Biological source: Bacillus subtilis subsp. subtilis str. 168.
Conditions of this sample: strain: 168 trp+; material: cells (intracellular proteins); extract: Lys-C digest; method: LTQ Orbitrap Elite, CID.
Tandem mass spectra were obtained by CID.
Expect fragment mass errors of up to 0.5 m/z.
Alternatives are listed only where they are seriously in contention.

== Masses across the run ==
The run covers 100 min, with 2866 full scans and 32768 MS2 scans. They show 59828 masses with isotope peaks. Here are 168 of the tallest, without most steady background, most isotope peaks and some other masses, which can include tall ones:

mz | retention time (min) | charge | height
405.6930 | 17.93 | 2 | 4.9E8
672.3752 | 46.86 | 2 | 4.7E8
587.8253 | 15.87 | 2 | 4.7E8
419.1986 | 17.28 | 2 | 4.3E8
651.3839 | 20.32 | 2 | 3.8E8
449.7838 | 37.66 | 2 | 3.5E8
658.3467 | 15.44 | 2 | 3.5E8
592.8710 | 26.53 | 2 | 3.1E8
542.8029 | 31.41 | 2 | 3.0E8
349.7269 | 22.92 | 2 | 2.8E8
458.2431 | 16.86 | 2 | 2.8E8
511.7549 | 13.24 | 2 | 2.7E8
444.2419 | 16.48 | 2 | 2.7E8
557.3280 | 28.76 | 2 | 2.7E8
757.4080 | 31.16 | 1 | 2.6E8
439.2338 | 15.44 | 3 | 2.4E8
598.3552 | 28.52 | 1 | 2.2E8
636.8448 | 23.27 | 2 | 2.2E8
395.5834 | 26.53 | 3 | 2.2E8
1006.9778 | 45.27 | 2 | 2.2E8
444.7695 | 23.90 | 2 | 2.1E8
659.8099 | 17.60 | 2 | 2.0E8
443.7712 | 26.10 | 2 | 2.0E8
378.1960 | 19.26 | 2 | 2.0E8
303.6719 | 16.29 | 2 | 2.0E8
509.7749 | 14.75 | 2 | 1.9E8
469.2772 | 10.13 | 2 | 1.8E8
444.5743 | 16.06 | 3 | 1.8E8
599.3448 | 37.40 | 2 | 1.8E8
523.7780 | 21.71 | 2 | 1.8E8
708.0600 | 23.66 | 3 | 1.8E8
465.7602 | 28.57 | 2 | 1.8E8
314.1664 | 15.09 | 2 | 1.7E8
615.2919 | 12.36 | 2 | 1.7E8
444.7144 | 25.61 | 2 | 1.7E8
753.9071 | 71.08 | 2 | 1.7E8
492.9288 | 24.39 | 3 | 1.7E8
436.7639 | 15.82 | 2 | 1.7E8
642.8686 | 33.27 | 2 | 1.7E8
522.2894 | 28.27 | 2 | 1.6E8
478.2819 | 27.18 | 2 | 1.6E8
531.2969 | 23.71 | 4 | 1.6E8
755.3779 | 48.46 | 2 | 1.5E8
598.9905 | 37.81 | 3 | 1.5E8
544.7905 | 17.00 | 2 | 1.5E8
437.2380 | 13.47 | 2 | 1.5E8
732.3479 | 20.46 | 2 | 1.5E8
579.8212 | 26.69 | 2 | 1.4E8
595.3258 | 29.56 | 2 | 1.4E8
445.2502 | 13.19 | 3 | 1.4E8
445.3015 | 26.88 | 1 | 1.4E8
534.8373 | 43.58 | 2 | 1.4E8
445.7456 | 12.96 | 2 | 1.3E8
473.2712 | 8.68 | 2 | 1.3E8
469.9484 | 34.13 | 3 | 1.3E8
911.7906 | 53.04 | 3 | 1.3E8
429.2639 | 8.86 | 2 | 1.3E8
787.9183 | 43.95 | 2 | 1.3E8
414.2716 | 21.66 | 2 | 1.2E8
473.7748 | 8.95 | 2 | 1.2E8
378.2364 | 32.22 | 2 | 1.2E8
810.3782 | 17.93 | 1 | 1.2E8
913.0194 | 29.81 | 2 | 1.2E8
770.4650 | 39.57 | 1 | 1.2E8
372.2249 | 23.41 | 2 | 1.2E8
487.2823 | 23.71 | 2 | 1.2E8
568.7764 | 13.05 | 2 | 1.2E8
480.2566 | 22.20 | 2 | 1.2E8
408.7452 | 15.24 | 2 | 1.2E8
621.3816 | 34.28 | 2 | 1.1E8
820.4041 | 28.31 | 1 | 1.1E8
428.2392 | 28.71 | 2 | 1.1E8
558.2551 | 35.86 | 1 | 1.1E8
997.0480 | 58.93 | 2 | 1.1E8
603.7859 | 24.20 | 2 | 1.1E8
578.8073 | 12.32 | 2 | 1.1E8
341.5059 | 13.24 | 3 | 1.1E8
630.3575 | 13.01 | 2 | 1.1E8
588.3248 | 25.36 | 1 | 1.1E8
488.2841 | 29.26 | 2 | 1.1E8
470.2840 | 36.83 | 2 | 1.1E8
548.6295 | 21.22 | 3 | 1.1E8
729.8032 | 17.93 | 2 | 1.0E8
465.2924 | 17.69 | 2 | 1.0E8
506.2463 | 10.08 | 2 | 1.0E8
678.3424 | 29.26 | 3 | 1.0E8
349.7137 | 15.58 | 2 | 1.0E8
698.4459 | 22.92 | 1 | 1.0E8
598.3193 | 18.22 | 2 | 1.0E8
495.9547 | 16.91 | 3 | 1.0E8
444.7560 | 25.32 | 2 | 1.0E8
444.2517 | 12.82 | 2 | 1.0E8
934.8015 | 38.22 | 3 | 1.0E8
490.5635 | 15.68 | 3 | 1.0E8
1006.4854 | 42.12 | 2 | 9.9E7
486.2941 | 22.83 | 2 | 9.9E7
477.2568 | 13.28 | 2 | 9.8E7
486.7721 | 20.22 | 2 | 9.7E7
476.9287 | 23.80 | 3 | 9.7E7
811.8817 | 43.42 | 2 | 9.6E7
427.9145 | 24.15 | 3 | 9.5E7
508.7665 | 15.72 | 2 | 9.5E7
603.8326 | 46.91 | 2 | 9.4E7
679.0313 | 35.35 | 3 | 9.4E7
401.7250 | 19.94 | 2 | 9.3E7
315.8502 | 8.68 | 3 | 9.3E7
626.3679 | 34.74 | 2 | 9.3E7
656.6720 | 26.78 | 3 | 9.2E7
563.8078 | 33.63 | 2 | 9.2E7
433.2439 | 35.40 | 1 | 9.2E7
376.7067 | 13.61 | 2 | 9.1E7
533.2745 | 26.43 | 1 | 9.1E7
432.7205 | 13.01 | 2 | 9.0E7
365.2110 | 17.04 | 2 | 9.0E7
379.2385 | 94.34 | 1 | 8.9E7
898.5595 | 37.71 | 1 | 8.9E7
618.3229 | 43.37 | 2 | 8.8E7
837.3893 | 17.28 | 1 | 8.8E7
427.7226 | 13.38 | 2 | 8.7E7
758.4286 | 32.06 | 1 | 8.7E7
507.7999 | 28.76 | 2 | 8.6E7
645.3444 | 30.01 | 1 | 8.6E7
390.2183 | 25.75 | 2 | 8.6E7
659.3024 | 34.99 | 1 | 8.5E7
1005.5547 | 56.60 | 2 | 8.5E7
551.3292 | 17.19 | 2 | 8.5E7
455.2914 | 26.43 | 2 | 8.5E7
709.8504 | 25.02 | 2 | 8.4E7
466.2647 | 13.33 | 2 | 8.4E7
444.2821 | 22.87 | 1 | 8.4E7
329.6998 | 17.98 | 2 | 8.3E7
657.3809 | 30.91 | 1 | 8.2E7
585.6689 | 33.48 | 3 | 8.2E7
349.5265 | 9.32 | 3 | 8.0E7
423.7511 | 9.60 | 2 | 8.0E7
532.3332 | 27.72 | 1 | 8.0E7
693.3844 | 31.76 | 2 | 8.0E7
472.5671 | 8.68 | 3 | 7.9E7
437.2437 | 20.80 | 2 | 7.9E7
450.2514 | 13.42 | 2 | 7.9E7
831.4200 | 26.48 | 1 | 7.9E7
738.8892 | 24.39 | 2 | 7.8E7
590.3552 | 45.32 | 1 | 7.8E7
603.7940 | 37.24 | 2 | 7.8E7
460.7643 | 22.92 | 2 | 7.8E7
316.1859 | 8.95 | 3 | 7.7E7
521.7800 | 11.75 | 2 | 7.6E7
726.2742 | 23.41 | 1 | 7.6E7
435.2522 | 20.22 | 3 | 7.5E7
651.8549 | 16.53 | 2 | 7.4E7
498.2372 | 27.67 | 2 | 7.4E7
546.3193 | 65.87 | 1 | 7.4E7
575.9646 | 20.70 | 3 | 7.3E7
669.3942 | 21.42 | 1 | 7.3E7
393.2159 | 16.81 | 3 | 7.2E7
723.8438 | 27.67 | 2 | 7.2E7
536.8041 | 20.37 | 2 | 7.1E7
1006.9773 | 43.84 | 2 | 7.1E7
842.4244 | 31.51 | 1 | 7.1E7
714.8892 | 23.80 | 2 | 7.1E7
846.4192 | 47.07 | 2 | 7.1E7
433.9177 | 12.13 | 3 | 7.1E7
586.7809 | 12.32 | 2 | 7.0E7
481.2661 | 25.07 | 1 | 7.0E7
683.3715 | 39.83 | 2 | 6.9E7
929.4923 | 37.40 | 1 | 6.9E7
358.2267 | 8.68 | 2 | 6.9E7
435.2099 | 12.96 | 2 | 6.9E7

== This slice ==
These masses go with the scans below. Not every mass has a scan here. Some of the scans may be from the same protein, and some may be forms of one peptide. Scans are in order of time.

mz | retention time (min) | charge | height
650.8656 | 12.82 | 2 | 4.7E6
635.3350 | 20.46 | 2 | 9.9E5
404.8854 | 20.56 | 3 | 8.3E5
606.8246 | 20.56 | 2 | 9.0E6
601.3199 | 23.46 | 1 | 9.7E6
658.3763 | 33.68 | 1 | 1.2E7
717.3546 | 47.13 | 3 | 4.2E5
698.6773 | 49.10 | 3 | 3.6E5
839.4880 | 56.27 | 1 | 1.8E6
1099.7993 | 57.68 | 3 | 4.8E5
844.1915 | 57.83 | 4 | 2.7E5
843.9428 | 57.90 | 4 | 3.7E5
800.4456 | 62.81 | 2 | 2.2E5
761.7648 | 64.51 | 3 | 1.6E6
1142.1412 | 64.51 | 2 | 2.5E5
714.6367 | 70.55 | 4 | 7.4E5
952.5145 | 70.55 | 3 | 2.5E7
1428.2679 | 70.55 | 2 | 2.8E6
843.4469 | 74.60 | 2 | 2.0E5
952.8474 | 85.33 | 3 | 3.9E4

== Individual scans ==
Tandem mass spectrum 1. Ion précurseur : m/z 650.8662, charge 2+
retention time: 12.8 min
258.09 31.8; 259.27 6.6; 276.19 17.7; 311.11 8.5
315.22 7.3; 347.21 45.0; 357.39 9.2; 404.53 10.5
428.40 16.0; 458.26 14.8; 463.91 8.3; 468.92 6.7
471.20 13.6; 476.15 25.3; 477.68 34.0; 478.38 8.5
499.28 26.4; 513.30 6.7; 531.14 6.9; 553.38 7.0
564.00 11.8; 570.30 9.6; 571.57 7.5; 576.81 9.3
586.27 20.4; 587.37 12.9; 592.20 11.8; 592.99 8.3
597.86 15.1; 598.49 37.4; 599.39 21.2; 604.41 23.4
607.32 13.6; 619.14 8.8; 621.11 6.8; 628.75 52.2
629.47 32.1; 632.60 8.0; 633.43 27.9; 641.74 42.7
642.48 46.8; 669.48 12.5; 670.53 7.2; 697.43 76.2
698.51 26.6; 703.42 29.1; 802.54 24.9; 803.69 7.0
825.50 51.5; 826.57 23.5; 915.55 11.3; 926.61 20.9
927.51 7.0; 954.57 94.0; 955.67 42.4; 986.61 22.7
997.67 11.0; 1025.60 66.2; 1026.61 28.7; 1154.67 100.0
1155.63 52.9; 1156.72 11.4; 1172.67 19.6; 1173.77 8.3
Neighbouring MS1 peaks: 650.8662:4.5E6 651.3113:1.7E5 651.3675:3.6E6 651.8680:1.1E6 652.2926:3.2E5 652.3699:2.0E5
Fragment matches:
y2	276.19
y3	347.21
y4	476.15
y5	604.41
y6	703.42
y7	802.54
y8	915.55
y9	986.61
b3	315.22
b5	499.28
b6	598.49
b7	697.43
b8	825.50
b9	954.57
b10	1025.60
b10++	513.30
b11	1154.67
y2-H2O	258.09
y5-H2O	586.27
a7	669.48
a9	926.61
y4-H2O or y8++	458.26
prec-H2O++	641.74
b7 13C	698.51
y7 13C	803.69
b8 13C	826.57
b9 13C	955.67
b10 13C	1026.61
b11 13C	1155.63
Best match: TGRAIVVQEAQ[Deamidated]K (0.99)
Source protein: Pyruvate dehydrogenase E1 component subunit beta (pdhB, P21882)

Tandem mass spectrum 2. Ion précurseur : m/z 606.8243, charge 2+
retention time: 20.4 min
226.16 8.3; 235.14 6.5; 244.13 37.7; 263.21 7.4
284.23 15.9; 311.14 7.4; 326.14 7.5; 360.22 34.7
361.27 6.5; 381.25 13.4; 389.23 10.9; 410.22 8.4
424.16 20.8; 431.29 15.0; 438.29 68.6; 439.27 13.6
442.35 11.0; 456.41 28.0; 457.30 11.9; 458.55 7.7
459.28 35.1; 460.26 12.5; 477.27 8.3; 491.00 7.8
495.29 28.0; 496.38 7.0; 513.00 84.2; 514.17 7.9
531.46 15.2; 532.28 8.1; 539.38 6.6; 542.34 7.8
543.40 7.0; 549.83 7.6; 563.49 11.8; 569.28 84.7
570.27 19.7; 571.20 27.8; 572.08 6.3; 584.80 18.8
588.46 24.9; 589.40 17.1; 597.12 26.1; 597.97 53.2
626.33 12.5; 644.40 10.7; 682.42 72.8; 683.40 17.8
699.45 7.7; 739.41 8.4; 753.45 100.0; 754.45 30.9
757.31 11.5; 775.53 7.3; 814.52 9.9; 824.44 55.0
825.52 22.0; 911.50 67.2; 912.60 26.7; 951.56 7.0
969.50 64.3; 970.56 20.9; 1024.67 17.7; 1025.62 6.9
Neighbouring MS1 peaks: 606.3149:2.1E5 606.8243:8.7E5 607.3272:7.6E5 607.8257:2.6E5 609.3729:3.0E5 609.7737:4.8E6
Fragment matches:
y2	244.13
y3	381.25
y4	438.29
y5	569.28
y6	682.42
y7	753.45
y8	824.44
y9	911.50
y9++	456.41
y10	1024.67
y10++	513.00
y11++	563.49
b4	389.23
b5	460.26
b7	644.40
b8	775.53
b10	969.50
y2-H2O	226.16
b3-H2O	284.23
b5-H2O	442.35
b7-H2O	626.33
b9-H2O	814.52
b10-H2O	951.56
prec-H2O++	597.97
y4 13C	439.27
y5 13C	570.27
y6 13C	683.40
y7 13C	754.45
y8 13C	825.52
y9 13C	912.60
b10 13C	970.56
y10 13C	1025.62
Best match: STLSAAIMGHPK (0.99)
Source protein: Vegetative protein 296 (sufC, P80866)

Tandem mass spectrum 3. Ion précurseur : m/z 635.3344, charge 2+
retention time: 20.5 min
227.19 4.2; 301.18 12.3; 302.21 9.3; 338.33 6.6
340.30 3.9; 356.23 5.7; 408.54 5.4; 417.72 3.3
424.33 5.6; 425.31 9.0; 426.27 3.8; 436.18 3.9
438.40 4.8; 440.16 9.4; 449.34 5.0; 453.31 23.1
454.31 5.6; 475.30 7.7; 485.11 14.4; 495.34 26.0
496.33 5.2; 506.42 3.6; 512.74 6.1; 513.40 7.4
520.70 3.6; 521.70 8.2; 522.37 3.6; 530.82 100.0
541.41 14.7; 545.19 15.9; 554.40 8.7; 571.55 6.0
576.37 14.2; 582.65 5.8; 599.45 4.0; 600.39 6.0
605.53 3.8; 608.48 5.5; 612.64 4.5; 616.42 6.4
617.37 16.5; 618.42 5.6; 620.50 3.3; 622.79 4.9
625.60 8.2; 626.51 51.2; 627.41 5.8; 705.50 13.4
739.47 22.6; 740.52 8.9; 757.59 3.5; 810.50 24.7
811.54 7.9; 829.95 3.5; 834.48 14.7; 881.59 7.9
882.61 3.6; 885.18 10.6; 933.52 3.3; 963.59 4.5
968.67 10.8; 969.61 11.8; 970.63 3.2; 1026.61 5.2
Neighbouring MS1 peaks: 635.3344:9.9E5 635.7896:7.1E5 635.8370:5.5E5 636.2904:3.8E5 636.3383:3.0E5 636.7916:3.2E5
Fragment matches:
y2	301.18
y3	438.40
y4	495.34
y6	739.47
y7	810.50
y8	881.59
y9	968.67
y9++	485.11
y10++	541.41
b10	969.61
b6-H2O	513.40
b8-H2O	757.59
a7	616.42
y4 13C	496.33
y6 13C	740.52
y7 13C	811.54
y8 13C	882.61
b10 13C	970.63
Best match: STLSAAIMGHPK[Carbamidomethyl] (0.40); alternatively STLSAAIMGH[Carbamidomethyl]PK (0.20)
Source protein: Vegetative protein 296 (sufC, P80866), if the peptide is right

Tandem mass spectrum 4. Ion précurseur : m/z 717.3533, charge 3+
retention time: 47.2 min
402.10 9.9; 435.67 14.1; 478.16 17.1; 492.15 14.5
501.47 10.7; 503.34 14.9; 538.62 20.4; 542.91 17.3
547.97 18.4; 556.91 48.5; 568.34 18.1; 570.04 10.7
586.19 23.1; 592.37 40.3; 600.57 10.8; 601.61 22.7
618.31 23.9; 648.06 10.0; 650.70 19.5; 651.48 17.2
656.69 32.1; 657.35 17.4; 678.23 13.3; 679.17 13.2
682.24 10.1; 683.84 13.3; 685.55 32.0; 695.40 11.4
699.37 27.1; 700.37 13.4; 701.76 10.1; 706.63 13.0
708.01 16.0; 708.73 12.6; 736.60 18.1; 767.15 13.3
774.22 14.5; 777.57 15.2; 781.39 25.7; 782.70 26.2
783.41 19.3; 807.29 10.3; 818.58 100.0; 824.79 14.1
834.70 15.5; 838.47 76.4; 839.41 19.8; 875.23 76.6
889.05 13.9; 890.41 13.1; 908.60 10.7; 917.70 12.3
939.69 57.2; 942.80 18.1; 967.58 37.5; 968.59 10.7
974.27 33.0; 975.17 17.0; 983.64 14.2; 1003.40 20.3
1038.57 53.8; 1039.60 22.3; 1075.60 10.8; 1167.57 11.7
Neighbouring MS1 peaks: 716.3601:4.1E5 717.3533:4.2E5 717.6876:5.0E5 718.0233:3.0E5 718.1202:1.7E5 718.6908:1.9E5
Fragment matches: no ion series assigned
Best match: not identified

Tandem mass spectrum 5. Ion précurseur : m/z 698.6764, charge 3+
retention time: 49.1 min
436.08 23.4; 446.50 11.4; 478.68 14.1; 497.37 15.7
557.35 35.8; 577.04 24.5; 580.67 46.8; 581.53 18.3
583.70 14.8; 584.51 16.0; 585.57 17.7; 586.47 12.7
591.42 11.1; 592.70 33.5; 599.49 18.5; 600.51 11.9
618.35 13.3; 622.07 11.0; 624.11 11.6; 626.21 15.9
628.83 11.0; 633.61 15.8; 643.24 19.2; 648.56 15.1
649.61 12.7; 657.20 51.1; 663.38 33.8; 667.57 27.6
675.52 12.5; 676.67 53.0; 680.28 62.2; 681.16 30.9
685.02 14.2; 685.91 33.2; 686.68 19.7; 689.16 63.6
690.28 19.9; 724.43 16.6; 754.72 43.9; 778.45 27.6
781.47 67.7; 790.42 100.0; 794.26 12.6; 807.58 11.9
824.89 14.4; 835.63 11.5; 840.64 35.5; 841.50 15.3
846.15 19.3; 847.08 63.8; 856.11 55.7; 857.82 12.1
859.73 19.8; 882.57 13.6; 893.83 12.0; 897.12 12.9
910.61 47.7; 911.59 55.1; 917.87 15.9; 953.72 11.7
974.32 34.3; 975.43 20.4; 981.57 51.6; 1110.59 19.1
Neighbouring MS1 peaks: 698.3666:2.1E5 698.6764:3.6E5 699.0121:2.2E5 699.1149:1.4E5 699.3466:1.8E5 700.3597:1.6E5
Fragment matches:
y3	446.50
y5	724.43
y6	781.47
y7	910.61
y8	981.57
y9	1110.59
y12++	754.72
y13++	790.42
y14++	847.08
y15++	911.59
b11++	557.35
b12++	592.70
b13++	657.20
b14++	685.91
b16++	824.89
b6-H2O	497.37
b13-H2O++	648.56
Best match: SGGAELAQ[Deamidated]RLEAEGYDWIK (0.98)
Source protein: Vegetative protein 296 (sufC, P80866)

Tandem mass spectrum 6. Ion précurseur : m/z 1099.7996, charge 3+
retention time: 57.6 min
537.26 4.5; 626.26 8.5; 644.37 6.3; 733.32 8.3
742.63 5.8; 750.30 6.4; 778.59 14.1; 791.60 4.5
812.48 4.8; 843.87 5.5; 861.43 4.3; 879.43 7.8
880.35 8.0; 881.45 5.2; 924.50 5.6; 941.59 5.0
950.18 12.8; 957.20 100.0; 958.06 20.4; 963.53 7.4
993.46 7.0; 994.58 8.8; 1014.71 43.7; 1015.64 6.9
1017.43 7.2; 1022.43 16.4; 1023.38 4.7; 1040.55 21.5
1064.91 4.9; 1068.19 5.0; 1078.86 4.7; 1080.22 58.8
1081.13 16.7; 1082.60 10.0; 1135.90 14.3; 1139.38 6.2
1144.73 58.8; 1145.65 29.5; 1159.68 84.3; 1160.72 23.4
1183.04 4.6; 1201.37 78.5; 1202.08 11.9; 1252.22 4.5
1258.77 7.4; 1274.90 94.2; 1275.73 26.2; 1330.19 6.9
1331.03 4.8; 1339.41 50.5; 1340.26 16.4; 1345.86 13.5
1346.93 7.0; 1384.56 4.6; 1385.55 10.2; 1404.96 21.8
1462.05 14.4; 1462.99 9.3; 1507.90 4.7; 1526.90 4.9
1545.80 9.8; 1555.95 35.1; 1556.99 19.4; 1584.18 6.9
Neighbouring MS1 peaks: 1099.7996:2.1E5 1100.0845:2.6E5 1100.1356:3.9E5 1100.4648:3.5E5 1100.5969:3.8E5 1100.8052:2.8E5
Fragment matches:
y9	924.50
y14	1555.95
y14++	778.59
y15++	843.87
y17++	957.20
y18++	1014.71
y19++	1080.22
y20++	1144.73
y21++	1201.37
y22++	1274.90
y23++	1339.41
y24++	1404.96
y25++	1462.05
b6	750.30
b9	1139.38
b11	1385.55
y23-H2O++	1330.19
b7-H2O	879.43
b7-NH3	880.35
b8-NH3	993.46
b17-H2O++	1040.55
b7-NH3 13C	881.45
y14 13C	1556.99
Best match: MDENMEFLEMDPEMAQRYLNEGFSGGEK (0.90)
Source protein: Vegetative protein 296 (sufC, P80866)

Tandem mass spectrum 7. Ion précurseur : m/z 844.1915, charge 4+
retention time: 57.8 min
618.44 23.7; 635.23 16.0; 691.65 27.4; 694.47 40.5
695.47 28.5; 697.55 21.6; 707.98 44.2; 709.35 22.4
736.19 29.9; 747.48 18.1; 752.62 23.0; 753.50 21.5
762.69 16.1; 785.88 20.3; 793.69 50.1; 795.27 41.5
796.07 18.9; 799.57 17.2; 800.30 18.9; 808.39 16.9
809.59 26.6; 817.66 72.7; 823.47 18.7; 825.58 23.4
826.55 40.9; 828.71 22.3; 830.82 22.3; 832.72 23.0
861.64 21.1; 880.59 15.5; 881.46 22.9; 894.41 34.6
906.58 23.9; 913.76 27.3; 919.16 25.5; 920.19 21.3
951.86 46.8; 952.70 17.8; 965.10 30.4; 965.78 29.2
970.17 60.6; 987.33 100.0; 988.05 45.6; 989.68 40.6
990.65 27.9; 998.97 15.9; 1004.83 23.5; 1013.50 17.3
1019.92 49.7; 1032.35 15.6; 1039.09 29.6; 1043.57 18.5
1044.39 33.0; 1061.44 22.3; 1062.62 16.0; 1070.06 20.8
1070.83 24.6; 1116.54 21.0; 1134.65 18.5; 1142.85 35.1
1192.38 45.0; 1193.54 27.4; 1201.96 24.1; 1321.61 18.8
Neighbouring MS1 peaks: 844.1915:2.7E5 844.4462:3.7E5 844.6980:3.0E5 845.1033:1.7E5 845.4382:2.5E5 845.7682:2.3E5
Fragment matches:
y5	618.44
y8	989.68
y16++	951.86
y17++	987.33
y18++	1043.57
y22++	1201.96
b6	697.55
b15++	736.19
b21++	1061.44
b21+++	707.98
b23++	1192.38
b23+++	795.27
b25++	1321.61
b22++ or b11	1142.85
y8 13C	990.65
Best match: SLRQIVTATGDGSIAAQSVQHYVEELQETLK isolated at M+2 (0.45); alternatively SLRQIVTATGDGSIAAQ[Deamidated]SVQHYVEELQETLK isolated at M+1 (0.30); alternatively SLRQIVTATGDGSIAAQSVQ[Deamidated]HYVEELQETLK isolated at M+1 (0.05); alternatively SLRQ[Deamidated]IVTATGDGSIAAQSVQHYVEELQETLK isolated at M+1 (0.05)
Source protein: Thioredoxin reductase (trxB, P80880)

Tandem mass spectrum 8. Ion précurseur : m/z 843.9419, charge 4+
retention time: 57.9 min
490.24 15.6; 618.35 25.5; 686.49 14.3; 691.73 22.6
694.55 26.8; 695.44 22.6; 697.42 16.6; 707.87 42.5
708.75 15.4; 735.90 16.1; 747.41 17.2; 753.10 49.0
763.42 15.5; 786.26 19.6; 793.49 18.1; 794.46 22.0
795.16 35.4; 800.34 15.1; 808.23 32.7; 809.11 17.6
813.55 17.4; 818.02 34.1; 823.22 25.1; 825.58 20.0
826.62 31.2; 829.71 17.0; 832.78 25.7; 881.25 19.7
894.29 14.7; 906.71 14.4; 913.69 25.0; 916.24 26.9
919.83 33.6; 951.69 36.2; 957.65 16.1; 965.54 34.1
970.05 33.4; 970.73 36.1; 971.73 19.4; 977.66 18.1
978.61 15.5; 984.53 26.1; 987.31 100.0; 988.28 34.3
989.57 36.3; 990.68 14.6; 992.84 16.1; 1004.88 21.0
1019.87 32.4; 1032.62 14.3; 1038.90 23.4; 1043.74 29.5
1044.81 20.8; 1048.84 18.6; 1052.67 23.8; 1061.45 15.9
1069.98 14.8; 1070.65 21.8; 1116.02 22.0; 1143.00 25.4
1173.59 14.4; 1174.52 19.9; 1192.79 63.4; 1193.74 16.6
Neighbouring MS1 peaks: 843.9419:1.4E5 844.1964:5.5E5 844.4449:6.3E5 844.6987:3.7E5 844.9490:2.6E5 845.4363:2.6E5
Fragment matches:
y4	490.24
y5	618.35
y8	989.57
y15++	916.24
y16++	951.69
y17++	987.31
y18++	1043.74
y20++	1116.02
b6	697.42
b9	970.73
b15++	735.90
b20++	992.84
b21++	1061.45
b21+++	707.87
b22++	1143.00
b9 13C	971.73
y8 13C	990.68
Best match: SLRQIVTATGDGSIAAQSVQHYVEELQETLK isolated at M+1 (0.40); alternatively SLRQIVTATGDGSIAAQ[Deamidated]SVQHYVEELQETLK (0.25); alternatively SLRQIVTATGDGSIAAQSVQ[Deamidated]HYVEELQETLK (0.20)
Source protein: Thioredoxin reductase (trxB, P80880)

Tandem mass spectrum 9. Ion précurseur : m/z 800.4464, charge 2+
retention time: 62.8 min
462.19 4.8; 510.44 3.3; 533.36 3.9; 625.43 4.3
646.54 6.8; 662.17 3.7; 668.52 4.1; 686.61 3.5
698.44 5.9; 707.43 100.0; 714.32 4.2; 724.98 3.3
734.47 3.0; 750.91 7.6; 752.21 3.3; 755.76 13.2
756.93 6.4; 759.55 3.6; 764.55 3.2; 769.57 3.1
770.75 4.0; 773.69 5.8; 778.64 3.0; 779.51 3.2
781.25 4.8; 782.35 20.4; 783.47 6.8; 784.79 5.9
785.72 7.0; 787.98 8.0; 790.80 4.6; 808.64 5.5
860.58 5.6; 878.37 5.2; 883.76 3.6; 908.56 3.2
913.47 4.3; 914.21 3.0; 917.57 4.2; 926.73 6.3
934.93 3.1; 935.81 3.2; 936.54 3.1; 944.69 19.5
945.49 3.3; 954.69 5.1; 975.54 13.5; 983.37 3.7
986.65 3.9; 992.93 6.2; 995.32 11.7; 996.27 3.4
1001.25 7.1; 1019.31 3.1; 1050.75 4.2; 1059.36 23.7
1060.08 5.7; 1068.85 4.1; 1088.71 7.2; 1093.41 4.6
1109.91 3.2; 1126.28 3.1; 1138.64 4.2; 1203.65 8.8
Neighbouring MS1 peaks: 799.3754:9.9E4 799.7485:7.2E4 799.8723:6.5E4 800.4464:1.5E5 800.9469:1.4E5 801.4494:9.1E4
Fragment matches:
y4	462.19
y5	533.36
y6	646.54
y7	759.55
y8	860.58
y9	975.54
y10	1088.71
y11	1203.65
y13++	707.43
b6	625.43
b9	954.69
b11	1138.64
b9-H2O	936.54
Best match: VSPLDIDTIIASVEK (0.99)
Source protein: Pyruvate dehydrogenase E1 component subunit beta (pdhB, P21882)

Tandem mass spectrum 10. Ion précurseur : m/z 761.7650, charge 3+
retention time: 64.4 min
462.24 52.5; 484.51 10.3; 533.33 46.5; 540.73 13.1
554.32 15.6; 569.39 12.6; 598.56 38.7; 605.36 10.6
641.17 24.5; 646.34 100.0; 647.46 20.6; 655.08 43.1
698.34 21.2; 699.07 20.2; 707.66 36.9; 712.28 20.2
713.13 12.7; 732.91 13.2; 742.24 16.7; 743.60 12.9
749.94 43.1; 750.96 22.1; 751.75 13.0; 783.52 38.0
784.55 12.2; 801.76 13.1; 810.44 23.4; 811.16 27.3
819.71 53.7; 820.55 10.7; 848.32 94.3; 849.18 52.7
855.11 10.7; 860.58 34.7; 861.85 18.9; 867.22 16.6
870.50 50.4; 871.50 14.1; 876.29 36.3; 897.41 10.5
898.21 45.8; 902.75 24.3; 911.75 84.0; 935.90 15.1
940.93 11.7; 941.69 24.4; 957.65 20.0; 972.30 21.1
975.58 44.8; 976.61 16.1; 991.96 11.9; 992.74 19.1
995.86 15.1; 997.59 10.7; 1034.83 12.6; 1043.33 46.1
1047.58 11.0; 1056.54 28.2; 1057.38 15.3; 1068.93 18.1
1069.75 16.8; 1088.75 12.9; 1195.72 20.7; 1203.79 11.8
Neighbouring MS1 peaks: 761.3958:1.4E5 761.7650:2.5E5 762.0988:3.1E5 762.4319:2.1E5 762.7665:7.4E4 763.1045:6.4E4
Compared with scan 9, the neutral mass is about 683.39 Da heavier. The peaks in common include that scan's y4, y5, y6, y8, y9, y10, y11 and y13++.
Fragment matches:
y4	462.24
y5	533.33
y6	646.34
y8	860.58
y9	975.58
y10	1088.75
y11	1203.79
y13++	707.66
y19++	1043.33
b7	783.52
b8	870.50
b9++	484.51
b11	1195.72
b11++	598.56
b12++	655.08
b15++	819.71
b16++	876.29
b17++	911.75
b16-H2O++	867.22
y6 13C	647.46
b7 13C	784.55
b8 13C	871.50
y9 13C	976.61
Best match: VVDLRTVSPLDIDTIIASVEK (0.99)
Source protein: Pyruvate dehydrogenase E1 component subunit beta (pdhB, P21882)

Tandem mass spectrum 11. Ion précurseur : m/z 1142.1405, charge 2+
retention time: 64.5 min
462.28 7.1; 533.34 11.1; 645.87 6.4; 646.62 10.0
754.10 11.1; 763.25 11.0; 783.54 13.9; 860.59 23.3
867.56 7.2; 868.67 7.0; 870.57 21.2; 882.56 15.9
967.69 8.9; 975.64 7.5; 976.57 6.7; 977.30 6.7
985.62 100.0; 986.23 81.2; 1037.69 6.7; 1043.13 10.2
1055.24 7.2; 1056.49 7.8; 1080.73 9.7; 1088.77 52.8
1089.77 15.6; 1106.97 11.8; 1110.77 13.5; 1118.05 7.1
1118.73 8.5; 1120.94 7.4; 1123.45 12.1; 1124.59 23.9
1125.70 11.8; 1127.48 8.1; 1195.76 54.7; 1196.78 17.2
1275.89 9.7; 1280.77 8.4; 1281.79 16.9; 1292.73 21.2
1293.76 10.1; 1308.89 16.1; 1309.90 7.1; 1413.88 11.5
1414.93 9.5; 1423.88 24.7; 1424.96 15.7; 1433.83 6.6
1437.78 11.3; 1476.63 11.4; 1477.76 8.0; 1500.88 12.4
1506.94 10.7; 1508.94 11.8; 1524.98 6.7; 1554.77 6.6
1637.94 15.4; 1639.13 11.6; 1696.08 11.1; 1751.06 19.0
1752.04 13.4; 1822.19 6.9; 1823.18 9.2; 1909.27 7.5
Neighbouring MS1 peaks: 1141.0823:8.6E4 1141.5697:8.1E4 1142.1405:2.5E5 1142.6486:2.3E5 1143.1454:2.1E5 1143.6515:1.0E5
Same neutral mass as scan 10, in a different charge state and at about the same time. Shared peaks include that scan's b8, b11, y4, y5, y8, y9, y10 and y19++.
Fragment matches:
y4	462.28
y5	533.34
y8	860.59
y9	975.64
y10	1088.77
y13	1413.88
y14	1500.88
y18++	985.62
y19++	1043.13
b7	783.54
b8	870.57
b9	967.69
b10	1080.73
b11	1195.76
b12	1308.89
b13	1423.88
b14	1524.98
b15	1637.94
b16	1751.06
b17	1822.19
b18	1909.27
b14-H2O	1506.94
y10 13C	1089.77
b11 13C	1196.78
b12 13C	1309.90
y13 13C	1414.93
b13 13C	1424.96
b15 13C	1639.13
b16 13C	1752.04
b17 13C	1823.18
Best match: VVDLRTVSPLDIDTIIASVEK (0.99)
Source protein: Pyruvate dehydrogenase E1 component subunit beta (pdhB, P21882)

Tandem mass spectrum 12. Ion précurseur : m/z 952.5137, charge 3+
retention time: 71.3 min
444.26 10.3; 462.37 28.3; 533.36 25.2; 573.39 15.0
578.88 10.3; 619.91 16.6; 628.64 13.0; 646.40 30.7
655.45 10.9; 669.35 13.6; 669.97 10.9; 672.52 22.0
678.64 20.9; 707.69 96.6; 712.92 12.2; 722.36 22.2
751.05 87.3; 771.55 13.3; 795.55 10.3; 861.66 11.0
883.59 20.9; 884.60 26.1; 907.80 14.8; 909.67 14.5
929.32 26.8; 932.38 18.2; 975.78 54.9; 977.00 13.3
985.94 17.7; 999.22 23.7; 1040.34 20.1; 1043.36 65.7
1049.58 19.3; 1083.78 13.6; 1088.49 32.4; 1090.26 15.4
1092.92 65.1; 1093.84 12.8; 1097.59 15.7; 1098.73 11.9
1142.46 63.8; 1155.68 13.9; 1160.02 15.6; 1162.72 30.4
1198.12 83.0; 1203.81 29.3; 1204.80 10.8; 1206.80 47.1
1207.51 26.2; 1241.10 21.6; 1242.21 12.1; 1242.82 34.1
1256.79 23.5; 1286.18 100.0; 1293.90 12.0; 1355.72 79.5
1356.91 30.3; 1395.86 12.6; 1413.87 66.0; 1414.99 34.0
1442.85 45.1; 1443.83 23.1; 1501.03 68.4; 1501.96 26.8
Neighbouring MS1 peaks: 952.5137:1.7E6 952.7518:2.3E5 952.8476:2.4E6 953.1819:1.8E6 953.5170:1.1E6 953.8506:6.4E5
Against scan 10, the neutral mass is about 572.25 Da heavier. The peaks in common include scan 10's y4, y5, y6, y9, y10, y11, y13++ and y19++. Moved by the same mass, divided by the ion's charge: that scan's b8 to 1442.85 (b14 here), b11++ to 884.60 (b17++ here), b17++ to 1198.12 (b23++ here).
Fragment matches:
y4	462.37
y5	533.36
y6	646.40
y9	975.78
y10	1088.49
y11	1203.81
y13	1413.87
y13++	707.69
y14	1501.03
y14++	751.05
y17++	929.32
y18++	985.94
y19++	1043.36
y20++	1092.92
y21++	1142.46
y22++	1206.80
y24++	1286.18
b5	444.26
b6	573.39
b7	672.52
b8	771.55
b11	1155.68
b12	1256.79
b13++	678.64
b14	1442.85
b14++	722.36
b17++	884.60
b23++	1198.12
b14-H2O++	712.92
b20-H2O++	1040.34
y17+++ or b12-H2O++	619.91
y11 13C	1204.80
y13 13C	1414.99
b14 13C	1443.83
y14 13C	1501.96
Best match: DGISAEVVDLRTVSPLDIDTIIASVEK (0.99)
Source protein: Pyruvate dehydrogenase E1 component subunit beta (pdhB, P21882)

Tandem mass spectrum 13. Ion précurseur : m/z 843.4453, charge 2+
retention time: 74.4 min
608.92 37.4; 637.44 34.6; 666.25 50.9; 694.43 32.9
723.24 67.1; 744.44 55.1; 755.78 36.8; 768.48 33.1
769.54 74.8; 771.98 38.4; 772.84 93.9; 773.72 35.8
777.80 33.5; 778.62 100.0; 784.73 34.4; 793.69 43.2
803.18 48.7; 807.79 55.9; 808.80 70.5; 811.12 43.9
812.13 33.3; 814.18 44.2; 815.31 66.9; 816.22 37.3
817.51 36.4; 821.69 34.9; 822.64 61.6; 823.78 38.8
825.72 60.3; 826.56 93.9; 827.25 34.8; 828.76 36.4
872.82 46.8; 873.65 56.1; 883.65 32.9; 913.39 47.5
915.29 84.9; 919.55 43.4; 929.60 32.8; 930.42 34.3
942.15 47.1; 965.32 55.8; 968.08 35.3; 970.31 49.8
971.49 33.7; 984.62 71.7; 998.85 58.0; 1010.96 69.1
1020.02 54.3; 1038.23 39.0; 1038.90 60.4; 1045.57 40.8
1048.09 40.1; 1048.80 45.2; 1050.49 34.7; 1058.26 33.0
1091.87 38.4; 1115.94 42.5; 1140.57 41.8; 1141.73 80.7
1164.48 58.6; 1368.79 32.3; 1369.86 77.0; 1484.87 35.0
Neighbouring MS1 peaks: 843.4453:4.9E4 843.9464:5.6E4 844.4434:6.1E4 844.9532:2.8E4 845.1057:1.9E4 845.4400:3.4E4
Fragment matches:
y8	803.18
b7	768.48
b11	1140.57
b13	1368.79
Best match: IAILDEIDSGLDIDAL (0.55)
Source protein: Vegetative protein 296 (sufC, P80866), if the peptide is right

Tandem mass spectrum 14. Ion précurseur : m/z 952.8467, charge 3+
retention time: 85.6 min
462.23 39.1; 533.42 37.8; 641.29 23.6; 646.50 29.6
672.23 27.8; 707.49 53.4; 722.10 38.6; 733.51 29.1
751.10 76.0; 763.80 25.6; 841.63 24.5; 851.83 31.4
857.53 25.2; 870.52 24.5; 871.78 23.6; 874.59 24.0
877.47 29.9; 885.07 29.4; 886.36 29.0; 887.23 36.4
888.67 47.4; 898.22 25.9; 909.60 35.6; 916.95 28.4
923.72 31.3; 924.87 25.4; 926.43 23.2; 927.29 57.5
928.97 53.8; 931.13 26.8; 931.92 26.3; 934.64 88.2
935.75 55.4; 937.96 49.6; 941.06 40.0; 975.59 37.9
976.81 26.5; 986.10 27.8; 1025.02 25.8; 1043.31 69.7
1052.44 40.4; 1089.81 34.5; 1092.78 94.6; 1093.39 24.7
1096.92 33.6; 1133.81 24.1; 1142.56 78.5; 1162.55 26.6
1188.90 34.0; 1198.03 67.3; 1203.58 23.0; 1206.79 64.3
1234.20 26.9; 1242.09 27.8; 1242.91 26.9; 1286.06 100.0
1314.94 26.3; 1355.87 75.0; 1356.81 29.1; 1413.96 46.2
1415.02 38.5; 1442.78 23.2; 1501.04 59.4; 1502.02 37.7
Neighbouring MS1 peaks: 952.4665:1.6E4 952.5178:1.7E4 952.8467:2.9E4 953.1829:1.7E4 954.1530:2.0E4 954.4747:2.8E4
Fragment matches:
y4	462.23
y5	533.42
y6	646.50
y9	975.59
y11	1203.58
y13	1413.96
y13++	707.49
y14	1501.04
y14++	751.10
y17++	928.97
y19++	1043.31
y20++	1092.78
y21++	1142.56
y22++	1206.79
y24++	1286.06
b9	886.36
b14	1442.78
b14++	722.10
b18++	941.06
b22++	1162.55
b23++	1198.03
y13 13C	1415.02
y14 13C	1502.02
Best match: DGISAEVVDLRTVSPLDIDTIIASVEK isolated at M+1 (0.85)
Source protein: Pyruvate dehydrogenase E1 component subunit beta (pdhB, P21882)

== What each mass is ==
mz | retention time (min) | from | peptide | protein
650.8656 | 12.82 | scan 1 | TGRAIVVQEAQ[Deamidated]K | pdhB
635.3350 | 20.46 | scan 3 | STLSAAIMGHPK[Carbamidomethyl] (only a guess) | sufC, if the peptide is right
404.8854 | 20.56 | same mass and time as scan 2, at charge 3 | STLSAAIMGHPK | sufC
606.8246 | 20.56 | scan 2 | STLSAAIMGHPK | sufC
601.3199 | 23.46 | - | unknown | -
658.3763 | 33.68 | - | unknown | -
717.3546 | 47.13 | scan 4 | unknown | -
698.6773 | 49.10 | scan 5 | SGGAELAQ[Deamidated]RLEAEGYDWIK | sufC
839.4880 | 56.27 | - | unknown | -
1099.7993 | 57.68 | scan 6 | MDENMEFLEMDPEMAQRYLNEGFSGGEK | sufC
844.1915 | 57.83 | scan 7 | SLRQIVTATGDGSIAAQSVQHYVEELQETLK isolated at M+2 (uncertain) | trxB
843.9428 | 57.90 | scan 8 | SLRQIVTATGDGSIAAQSVQHYVEELQETLK isolated at M+1 (modification uncertain) | trxB
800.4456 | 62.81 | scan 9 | VSPLDIDTIIASVEK | pdhB
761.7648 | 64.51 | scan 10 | VVDLRTVSPLDIDTIIASVEK | pdhB
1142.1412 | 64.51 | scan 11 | VVDLRTVSPLDIDTIIASVEK | pdhB
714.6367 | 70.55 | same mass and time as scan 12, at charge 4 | DGISAEVVDLRTVSPLDIDTIIASVEK | pdhB
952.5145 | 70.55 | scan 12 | DGISAEVVDLRTVSPLDIDTIIASVEK | pdhB
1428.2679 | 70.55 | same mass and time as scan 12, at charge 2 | DGISAEVVDLRTVSPLDIDTIIASVEK | pdhB
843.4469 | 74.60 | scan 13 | IAILDEIDSGLDIDAL (uncertain) | sufC, if the peptide is right
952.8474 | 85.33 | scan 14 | DGISAEVVDLRTVSPLDIDTIIASVEK isolated at M+1 | pdhB

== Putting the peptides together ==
- Scans 1, 9, 10, 11, 12 and 14: 4 peptides of Pyruvate dehydrogenase E1 component subunit beta (pdhB, P21882). These scans cover residues 227-265 of its 325 residues.
- Scans 2, 5 and 6: 3 peptides of Vegetative protein 296 (sufC, P80866). These scans cover residues 45-56, 126-153 and 229-247 of its 261 residues. Scans 3 and 13 may belong here too.